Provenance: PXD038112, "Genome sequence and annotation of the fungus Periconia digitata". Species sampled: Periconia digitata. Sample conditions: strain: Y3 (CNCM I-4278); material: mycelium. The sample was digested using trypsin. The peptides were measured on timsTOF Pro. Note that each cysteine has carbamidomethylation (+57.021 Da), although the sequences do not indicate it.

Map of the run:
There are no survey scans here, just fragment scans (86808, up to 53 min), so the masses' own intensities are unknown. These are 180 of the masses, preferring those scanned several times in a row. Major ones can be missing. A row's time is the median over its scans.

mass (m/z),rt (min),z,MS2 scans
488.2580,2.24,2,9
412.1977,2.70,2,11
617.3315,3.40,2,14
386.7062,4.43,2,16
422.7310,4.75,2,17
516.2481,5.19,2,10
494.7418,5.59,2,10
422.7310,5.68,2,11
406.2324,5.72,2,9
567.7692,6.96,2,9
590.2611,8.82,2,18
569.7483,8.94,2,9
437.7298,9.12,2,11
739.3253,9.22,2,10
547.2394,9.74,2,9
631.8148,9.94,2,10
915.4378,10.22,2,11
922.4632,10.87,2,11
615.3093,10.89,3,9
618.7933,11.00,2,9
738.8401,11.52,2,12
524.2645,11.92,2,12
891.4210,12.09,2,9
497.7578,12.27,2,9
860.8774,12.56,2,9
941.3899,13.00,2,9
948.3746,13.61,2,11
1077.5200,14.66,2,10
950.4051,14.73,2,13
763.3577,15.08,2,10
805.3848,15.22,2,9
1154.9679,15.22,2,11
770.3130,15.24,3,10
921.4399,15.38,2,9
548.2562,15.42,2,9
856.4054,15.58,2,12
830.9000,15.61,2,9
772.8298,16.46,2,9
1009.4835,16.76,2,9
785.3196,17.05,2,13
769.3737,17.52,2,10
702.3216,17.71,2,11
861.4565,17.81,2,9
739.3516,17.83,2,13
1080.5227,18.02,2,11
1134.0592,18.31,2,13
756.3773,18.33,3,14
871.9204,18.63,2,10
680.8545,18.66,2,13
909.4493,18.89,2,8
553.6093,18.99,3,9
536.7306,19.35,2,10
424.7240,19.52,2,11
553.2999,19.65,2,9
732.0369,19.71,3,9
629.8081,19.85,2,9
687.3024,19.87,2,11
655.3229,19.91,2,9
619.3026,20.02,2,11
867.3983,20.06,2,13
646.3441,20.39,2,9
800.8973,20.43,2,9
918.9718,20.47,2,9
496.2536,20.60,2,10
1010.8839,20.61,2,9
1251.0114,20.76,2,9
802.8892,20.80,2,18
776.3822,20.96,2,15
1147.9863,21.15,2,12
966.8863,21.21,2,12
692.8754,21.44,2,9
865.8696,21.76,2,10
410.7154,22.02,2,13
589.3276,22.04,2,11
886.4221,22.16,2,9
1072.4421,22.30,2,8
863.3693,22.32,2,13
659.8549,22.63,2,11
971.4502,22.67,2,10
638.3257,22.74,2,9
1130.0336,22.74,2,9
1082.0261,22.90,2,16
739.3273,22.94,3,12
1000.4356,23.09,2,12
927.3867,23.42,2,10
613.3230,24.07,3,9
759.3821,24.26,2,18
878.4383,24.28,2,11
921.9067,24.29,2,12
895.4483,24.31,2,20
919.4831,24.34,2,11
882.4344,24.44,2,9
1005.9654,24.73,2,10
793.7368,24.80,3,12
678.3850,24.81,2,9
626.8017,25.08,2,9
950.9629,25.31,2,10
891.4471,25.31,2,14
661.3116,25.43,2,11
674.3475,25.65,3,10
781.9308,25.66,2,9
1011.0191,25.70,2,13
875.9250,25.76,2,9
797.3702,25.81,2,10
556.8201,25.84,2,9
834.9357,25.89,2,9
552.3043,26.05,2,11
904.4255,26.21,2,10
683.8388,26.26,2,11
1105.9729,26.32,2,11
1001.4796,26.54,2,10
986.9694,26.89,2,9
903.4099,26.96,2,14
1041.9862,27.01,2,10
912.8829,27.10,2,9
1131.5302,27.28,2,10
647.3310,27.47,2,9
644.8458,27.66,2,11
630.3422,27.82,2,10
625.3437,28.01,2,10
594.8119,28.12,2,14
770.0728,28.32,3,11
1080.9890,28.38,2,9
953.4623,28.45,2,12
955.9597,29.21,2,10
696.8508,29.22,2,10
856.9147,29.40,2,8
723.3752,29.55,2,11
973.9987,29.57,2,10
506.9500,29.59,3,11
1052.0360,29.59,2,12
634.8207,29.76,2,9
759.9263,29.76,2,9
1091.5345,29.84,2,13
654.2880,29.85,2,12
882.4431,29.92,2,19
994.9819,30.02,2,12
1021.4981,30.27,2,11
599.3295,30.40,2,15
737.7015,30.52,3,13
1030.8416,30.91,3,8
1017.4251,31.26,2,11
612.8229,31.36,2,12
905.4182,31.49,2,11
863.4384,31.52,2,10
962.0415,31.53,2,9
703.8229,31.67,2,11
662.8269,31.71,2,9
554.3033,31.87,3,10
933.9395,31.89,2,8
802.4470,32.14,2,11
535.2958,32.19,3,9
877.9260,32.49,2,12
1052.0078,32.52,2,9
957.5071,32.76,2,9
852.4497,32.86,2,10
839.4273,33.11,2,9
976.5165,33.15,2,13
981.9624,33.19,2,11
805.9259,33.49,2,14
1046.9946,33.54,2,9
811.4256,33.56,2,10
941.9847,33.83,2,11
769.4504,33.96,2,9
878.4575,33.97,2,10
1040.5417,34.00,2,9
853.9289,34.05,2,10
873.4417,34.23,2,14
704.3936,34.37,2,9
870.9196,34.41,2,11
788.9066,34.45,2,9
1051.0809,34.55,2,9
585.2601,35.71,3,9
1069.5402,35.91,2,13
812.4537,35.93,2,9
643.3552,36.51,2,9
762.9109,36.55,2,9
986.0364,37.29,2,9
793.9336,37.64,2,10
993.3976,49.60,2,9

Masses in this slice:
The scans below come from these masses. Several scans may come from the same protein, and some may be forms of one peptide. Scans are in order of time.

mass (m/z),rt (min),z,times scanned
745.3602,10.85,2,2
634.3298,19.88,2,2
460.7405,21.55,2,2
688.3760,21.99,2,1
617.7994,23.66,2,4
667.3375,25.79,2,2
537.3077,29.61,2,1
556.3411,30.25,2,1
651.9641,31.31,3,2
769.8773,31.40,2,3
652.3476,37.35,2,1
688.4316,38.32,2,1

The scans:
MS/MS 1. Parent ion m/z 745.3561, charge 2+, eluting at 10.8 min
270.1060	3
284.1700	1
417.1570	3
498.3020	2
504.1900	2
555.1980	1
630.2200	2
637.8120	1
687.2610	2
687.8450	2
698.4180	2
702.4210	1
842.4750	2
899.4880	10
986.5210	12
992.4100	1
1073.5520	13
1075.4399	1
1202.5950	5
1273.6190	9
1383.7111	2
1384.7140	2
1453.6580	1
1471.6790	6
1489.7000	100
Peak identities:
y(2): 284.1700
y(4): 498.3020
y(6): 698.4180
y(8): 842.4750
y(9): 899.4880
y(10): 986.5210
y(11): 1073.5520
y(12): 1202.5950
y(13): 1273.6190
y(14)^2+: 687.8450
b(4): 417.1570
b(5): 504.1900
b(11): 992.4100
b(3)-H2O: 270.1060
b(12)-H2O: 1075.4399
parent: 1489.7000
Match: DTAESSGGSSITIHK (prob. 99%)

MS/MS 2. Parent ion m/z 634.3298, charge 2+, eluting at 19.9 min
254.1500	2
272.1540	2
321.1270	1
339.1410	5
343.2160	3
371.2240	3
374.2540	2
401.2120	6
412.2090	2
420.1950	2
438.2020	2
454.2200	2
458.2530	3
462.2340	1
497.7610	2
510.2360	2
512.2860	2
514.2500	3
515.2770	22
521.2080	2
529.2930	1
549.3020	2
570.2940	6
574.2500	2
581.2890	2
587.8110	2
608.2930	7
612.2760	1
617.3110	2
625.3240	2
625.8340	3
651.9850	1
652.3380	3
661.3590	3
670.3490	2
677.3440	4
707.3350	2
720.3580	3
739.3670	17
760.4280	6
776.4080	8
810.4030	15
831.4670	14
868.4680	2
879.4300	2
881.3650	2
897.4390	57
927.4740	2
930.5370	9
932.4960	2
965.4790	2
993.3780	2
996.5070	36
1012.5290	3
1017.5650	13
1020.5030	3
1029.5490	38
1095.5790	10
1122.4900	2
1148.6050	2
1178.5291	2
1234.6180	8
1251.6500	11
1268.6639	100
Peak identities:
y(5): 652.3380
y(6): 739.3670
y(7): 810.4030
y(8): 897.4390
y(9): 996.5070
y(10): 1095.5790
b(3): 272.1540
b(4): 371.2240
b(5): 458.2530
b(6): 529.2930
y(8)-H2O: 879.4300
y(11)-H2O: 1148.6050
b(3)-H2O: 254.1500
parent-H2O^2+: 625.3240
parent-NH3^2+: 625.8340
Match: TAVVSASLNSYR (prob. 99%)

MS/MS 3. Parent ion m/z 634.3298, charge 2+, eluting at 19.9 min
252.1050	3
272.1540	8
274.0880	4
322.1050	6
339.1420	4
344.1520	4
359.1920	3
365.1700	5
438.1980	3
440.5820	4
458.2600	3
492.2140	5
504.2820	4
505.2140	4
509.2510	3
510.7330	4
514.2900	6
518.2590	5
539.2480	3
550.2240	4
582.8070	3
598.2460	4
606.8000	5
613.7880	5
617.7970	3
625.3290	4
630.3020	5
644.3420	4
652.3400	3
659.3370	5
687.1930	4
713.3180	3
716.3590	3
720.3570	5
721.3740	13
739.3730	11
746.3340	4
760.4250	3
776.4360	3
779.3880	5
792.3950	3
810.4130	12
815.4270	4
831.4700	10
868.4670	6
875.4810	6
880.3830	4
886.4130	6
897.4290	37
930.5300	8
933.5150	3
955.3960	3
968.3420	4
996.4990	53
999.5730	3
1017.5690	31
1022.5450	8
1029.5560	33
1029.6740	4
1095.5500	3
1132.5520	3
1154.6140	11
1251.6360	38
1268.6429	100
Same precursor as scan 2 and at about the same time. Shared peaks include scan 2's b(5), y(5), y(6), y(7), y(8) and y(9).
Peak identities:
y(4): 539.2480
y(5): 652.3400
y(6): 739.3730
y(7): 810.4130
y(8): 897.4290
y(9): 996.4990
b(5): 458.2600
y(6)-H2O: 721.3740
y(7)-H2O: 792.3950
parent-H2O^2+: 625.3290
int SASL: 359.1920
Match: TAVVSASLNSYR (prob. 99%)

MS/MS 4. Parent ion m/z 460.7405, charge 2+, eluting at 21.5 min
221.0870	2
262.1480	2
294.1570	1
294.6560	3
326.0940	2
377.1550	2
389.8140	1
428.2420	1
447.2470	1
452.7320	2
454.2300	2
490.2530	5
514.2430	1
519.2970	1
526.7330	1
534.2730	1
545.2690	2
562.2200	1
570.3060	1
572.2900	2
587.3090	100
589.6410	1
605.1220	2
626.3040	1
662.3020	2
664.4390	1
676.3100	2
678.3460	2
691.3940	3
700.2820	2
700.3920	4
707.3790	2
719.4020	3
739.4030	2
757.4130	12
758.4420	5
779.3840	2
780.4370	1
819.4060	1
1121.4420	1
Peak identities:
y(2): 262.1480
y(4): 490.2530
y(5): 587.3090
y(5)^2+: 294.1570
y(6): 700.3920
y(7): 757.4130
b(2): 221.0870
y(7)-H2O: 739.4030
Match: YGIPLDSR (prob. 99%)

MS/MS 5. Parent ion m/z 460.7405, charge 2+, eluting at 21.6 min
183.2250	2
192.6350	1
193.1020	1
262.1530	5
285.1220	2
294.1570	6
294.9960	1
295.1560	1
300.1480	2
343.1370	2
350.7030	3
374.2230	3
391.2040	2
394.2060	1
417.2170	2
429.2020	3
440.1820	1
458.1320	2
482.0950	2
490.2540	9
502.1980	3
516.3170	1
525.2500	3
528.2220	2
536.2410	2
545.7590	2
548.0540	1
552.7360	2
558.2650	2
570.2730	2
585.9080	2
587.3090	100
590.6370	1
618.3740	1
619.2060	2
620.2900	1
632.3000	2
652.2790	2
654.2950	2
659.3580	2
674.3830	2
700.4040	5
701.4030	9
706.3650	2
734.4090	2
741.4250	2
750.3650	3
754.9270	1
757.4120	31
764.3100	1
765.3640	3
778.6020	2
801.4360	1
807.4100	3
The same precursor as scan 4 and at about the same time. Shared peaks include scan 4's y(2), y(4), y(5), y(5)^2+, y(6) and y(7).
Peak identities:
y(2): 262.1530
y(4): 490.2540
y(5): 587.3090
y(5)^2+: 294.1570
y(6): 700.4040
y(6)^2+: 350.7030
y(7): 757.4120
y(5)-NH3: 570.2730
Match: YGIPLDSR (prob. 99%)

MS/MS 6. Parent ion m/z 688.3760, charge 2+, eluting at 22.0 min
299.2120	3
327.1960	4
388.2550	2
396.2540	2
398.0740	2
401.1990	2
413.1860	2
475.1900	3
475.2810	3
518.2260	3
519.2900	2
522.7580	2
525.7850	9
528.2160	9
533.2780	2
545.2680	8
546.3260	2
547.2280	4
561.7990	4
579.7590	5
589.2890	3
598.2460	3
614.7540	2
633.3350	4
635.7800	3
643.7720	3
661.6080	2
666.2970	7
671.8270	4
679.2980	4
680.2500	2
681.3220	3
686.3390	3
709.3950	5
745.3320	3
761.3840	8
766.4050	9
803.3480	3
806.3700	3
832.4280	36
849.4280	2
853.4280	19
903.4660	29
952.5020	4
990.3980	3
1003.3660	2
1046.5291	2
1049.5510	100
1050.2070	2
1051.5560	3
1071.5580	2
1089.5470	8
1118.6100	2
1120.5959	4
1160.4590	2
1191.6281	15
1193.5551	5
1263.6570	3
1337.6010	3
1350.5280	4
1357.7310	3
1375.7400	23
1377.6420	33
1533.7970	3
Peak identities:
y(3): 388.2550
y(4): 475.2810
y(5): 546.3260
y(6): 709.3950
y(7): 766.4050
y(8): 853.4280
y(9): 952.5020
y(10): 1049.5510
y(11): 1120.5959
y(12): 1191.6281
b(4): 327.1960
parent: 1375.7400
Match: LAAAPVSGYASIQK (prob. 99%)

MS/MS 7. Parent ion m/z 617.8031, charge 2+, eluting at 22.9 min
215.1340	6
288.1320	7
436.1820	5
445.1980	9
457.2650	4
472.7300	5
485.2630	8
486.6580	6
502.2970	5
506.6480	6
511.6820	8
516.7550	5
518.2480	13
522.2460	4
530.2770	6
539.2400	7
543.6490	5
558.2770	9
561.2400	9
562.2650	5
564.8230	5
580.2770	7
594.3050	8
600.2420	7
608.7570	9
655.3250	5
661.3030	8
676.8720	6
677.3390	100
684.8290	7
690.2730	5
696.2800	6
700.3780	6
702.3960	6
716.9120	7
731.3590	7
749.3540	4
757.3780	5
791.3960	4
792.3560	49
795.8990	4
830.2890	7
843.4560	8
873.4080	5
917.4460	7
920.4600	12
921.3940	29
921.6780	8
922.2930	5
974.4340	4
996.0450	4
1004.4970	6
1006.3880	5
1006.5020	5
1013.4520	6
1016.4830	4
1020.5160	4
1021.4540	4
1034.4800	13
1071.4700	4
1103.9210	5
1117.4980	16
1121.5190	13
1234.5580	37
Peak identities:
y(5): 580.2770
y(6): 677.3390
y(7): 792.3560
y(8): 921.3940
y(9): 1034.4800
y(10): 1121.5190
b(5): 558.2770
b(6): 655.3250
y(9)-H2O: 1016.4830
a(5): 530.2770
Match: LSLEDPGQYGR (prob. 99%)

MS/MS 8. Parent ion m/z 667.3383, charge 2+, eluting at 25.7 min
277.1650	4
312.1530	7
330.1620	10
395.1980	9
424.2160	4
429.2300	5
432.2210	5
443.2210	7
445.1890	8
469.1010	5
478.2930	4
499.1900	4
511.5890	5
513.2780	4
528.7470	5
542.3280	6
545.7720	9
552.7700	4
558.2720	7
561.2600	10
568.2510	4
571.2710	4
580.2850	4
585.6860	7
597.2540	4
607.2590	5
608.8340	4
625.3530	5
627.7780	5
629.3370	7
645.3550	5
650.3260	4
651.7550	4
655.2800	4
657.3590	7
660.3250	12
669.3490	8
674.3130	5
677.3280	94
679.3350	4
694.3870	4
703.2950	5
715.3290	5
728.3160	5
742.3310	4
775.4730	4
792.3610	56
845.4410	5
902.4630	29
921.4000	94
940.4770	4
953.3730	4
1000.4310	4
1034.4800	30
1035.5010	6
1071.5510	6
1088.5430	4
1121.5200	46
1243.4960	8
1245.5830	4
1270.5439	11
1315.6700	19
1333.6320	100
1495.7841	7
Relative to scan 7, the neutral mass is about 99.07 Da heavier. Recurring here: scan 7's y(5), y(6), y(7), y(8), y(9) and y(10).
Peak identities:
y(3): 395.1980
y(5): 580.2850
y(6): 677.3280
y(7): 792.3610
y(8): 921.4000
y(9): 1034.4800
y(10): 1121.5200
y(10)^2+: 561.2600
b(5): 542.3280
int SLE-H2O: 312.1530
int SLE: 330.1620
int SLED: 445.1890
Match: VLSLEDPGQYGR (prob. 99%)

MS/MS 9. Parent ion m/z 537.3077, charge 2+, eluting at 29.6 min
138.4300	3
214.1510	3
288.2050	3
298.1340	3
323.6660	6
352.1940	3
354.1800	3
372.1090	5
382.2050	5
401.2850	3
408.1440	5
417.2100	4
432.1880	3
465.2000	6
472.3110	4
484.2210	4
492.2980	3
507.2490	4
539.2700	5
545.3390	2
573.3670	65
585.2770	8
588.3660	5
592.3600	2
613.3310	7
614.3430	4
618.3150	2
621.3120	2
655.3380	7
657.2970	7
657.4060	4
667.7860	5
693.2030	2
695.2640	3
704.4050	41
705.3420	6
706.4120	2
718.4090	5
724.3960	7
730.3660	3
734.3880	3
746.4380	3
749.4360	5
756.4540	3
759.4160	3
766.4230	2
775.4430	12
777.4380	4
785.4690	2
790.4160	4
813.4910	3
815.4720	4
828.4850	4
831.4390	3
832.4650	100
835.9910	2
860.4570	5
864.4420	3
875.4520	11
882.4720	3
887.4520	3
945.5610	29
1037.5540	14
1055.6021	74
Peak identities:
y(2): 288.2050
y(3): 401.2850
y(5): 573.3670
y(6): 704.4050
y(7): 775.4430
y(8): 832.4650
b(4)-H2O: 352.1940
b(5)-NH3: 484.2210
b(9)-NH3: 882.4720
a(2): 214.1510
Match: QLGAMTAILR (prob. 99%)

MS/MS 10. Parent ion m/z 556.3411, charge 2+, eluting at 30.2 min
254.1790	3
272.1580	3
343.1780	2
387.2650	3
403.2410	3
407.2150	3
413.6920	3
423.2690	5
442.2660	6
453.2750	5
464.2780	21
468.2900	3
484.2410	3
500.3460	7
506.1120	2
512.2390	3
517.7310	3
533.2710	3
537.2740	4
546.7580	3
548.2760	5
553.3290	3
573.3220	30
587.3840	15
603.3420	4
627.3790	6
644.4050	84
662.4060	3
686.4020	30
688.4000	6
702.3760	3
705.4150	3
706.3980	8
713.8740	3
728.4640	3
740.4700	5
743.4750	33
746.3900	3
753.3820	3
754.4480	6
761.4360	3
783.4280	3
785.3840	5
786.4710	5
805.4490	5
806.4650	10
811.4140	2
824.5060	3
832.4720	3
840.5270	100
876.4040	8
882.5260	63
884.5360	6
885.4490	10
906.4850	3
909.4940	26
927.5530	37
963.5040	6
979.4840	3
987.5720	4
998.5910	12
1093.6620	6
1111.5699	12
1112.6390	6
Peak identities:
y(3): 387.2650
y(4): 500.3460
y(5): 587.3840
y(6): 644.4050
y(7): 743.4750
y(8): 840.5270
y(9): 927.5530
y(9)^2+: 464.2780
y(10): 998.5910
b(3): 272.1580
b(5): 468.2900
y(6)-NH3: 627.3790
b(9)-H2O: 806.4650
int PVGSIV: 553.3290
Match: LASPVGSIVLR (prob. 99%)

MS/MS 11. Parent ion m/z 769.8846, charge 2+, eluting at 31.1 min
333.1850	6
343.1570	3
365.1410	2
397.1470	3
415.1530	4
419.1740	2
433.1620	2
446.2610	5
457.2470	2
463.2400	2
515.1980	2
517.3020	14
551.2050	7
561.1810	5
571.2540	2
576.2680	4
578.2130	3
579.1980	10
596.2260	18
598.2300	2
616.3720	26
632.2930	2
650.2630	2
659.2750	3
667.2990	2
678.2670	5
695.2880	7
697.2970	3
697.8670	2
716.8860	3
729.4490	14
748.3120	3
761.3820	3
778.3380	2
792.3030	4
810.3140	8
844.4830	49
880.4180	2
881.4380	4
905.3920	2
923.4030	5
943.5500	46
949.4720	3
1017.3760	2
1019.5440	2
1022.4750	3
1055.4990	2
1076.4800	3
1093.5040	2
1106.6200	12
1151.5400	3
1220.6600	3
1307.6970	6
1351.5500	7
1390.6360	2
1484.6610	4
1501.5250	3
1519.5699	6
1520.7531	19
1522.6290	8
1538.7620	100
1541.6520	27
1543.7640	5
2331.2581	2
Peak identities:
y(3): 333.1850
y(4): 446.2610
y(5): 517.3020
y(6): 616.3720
y(7): 729.4490
y(8): 844.4830
y(9): 943.5500
y(10): 1106.6200
y(11): 1220.6600
y(12): 1307.6970
y(13)^2+: 697.8670
b(5): 433.1620
b(6): 596.2260
b(7): 695.2880
b(8): 810.3140
b(9): 923.4030
b(10): 1022.4750
b(11): 1093.5040
b(5)-H2O: 415.1530
b(6)-H2O: 578.2130
b(6)-NH3: 579.1980
b(7)-NH3: 678.2670
b(8)-H2O: 792.3030
b(9)-H2O: 905.3920
b(11)-NH3: 1076.4800
a(7): 667.2990
parent-NH3^2+: 761.3820
parent: 1538.7620
int SNY: 365.1410
Match: SGSSNYVDIVALSAR (prob. 99%)

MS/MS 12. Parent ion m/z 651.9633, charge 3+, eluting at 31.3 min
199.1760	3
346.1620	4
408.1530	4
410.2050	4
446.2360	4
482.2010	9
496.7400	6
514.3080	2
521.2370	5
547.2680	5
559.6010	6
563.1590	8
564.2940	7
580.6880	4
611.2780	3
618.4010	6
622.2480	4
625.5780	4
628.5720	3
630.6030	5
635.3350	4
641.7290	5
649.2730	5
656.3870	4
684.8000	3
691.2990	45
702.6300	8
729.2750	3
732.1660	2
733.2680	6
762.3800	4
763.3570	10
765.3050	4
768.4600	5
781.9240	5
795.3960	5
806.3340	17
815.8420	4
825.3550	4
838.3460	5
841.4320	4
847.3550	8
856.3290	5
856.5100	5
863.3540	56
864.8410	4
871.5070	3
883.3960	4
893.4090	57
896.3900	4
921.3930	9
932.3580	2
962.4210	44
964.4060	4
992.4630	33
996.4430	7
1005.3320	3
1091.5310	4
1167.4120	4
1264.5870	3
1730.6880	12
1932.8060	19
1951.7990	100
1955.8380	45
Peak identities:
y(7): 691.2990
y(7)^2+: 346.1620
y(8): 806.3340
y(9): 863.3540
y(10): 962.4210
b(6): 762.3800
b(7): 893.4090
b(8): 992.4630
b(8)^2+: 496.7400
b(9): 1091.5310
Match: KLDEFEMVVGDPGDMGSK (prob. 90%)

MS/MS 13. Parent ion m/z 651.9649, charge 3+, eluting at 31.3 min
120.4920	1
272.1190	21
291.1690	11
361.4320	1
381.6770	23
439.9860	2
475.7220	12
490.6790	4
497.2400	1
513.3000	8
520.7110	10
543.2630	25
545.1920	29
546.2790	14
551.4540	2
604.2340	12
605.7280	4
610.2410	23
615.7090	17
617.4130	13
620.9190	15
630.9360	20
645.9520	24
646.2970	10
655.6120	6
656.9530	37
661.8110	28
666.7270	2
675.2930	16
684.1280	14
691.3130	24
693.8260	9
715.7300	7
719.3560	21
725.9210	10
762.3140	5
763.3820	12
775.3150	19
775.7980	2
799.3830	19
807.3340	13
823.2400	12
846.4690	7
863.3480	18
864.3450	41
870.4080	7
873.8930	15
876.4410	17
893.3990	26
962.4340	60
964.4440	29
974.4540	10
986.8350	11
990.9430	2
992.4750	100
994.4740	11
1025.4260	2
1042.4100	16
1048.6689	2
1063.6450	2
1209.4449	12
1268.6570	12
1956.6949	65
Same precursor as scan 12 and at about the same time. Recurring here: that scan's b(7), b(8), y(7), y(9) and y(10).
Peak identities:
y(3): 291.1690
y(7): 691.3130
y(9): 863.3480
y(10): 962.4340
b(7): 893.3990
b(8): 992.4750
b(9)^2+: 546.2790
b(8)-H2O: 974.4540
parent-NH3^3+: 646.2970
Match: KLDEFEMVVGDPGDMGSK (prob. 90%)

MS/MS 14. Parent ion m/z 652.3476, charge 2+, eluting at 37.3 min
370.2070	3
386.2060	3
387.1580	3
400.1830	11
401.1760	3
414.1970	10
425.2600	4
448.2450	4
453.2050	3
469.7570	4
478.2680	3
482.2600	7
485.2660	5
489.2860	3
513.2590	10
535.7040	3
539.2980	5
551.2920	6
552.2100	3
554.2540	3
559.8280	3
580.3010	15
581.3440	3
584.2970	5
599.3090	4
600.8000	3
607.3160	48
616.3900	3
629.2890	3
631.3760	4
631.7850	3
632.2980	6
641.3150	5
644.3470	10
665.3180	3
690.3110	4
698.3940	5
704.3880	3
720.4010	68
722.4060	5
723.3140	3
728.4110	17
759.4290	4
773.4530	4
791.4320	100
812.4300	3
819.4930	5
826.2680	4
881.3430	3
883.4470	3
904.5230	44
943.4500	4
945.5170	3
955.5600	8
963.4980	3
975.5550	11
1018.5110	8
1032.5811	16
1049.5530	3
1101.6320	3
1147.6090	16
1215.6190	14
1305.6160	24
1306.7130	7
Peak identities:
y(5): 607.3160
y(6): 720.4010
y(7): 791.4320
y(8): 904.5230
y(9): 975.5550
y(10): 1032.5811
y(11): 1147.6090
b(5): 400.1830
b(6): 513.2590
b(7): 584.2970
y(3)-NH3: 386.2060
b(10)-H2O: 883.4470
a(6): 485.2660
Match: GVDGALALGFLDR (prob. 99%)

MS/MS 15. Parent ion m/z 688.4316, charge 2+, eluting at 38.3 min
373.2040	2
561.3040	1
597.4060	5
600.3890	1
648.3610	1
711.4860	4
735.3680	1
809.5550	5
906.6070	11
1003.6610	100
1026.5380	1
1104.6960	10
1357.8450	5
Peak identities:
y(5): 597.4060
y(7): 809.5550
y(8): 906.6070
y(9): 1003.6610
y(10): 1104.6960
b(4): 373.2040
y(11)-H2O^2+: 600.3890
b(7)-H2O: 648.3610
Match: SALTPPVLPLIVR (prob. 90%)

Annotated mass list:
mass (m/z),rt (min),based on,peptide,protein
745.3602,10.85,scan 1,DTAESSGGSSITIHK,Peptidase S9 prolyl oligopeptidase catalytic domain-containing protein (A0A9W4XMY8)
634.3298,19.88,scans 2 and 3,TAVVSASLNSYR,Peptidase S9 prolyl oligopeptidase catalytic domain-containing protein (A0A9W4XMY8)
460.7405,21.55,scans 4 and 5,YGIPLDSR,Glutaminase A (A0A9W4XIF8)
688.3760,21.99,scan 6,LAAAPVSGYASIQK,Peptidase S9 prolyl oligopeptidase catalytic domain-containing protein (A0A9W4XMY8)
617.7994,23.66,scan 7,LSLEDPGQYGR,Peptidase S9 prolyl oligopeptidase catalytic domain-containing protein (A0A9W4XMY8)
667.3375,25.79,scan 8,VLSLEDPGQYGR,Peptidase S9 prolyl oligopeptidase catalytic domain-containing protein (A0A9W4XMY8)
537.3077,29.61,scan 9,QLGAMTAILR,Peptidase S9 prolyl oligopeptidase catalytic domain-containing protein (A0A9W4XMY8)
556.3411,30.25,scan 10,LASPVGSIVLR,Peptidase S9 prolyl oligopeptidase catalytic domain-containing protein (A0A9W4XMY8)
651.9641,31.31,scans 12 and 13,KLDEFEMVVGDPGDMGSK,Peptidase S9 prolyl oligopeptidase catalytic domain-containing protein (A0A9W4XMY8)
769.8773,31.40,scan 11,SGSSNYVDIVALSAR,Glutaminase A (A0A9W4XIF8)
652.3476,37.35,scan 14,GVDGALALGFLDR,Peptidase S9 prolyl oligopeptidase catalytic domain-containing protein (A0A9W4XMY8)
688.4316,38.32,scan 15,SALTPPVLPLIVR,Glutaminase A (A0A9W4XIF8)

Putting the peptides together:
- Scans 1, 2, 3, 6, 7, 8, 9, 10, 12, 13 and 14: 9 peptides of Peptidase S9 prolyl oligopeptidase catalytic domain-containing protein (PDIGIT_LOCUS3999, A0A9W4XMY8). These scans cover residues 241-251, 471-484, 499-510, 591-608, 613-624, 664-678, 701-710 and 862-874 of its 885 residues.
- Scans 4, 5, 11 and 15: 3 peptides of Glutaminase A (PDIGIT_LOCUS6175, A0A9W4XIF8). These scans cover residues 17-29, 347-361 and 699-706 of its 815 residues.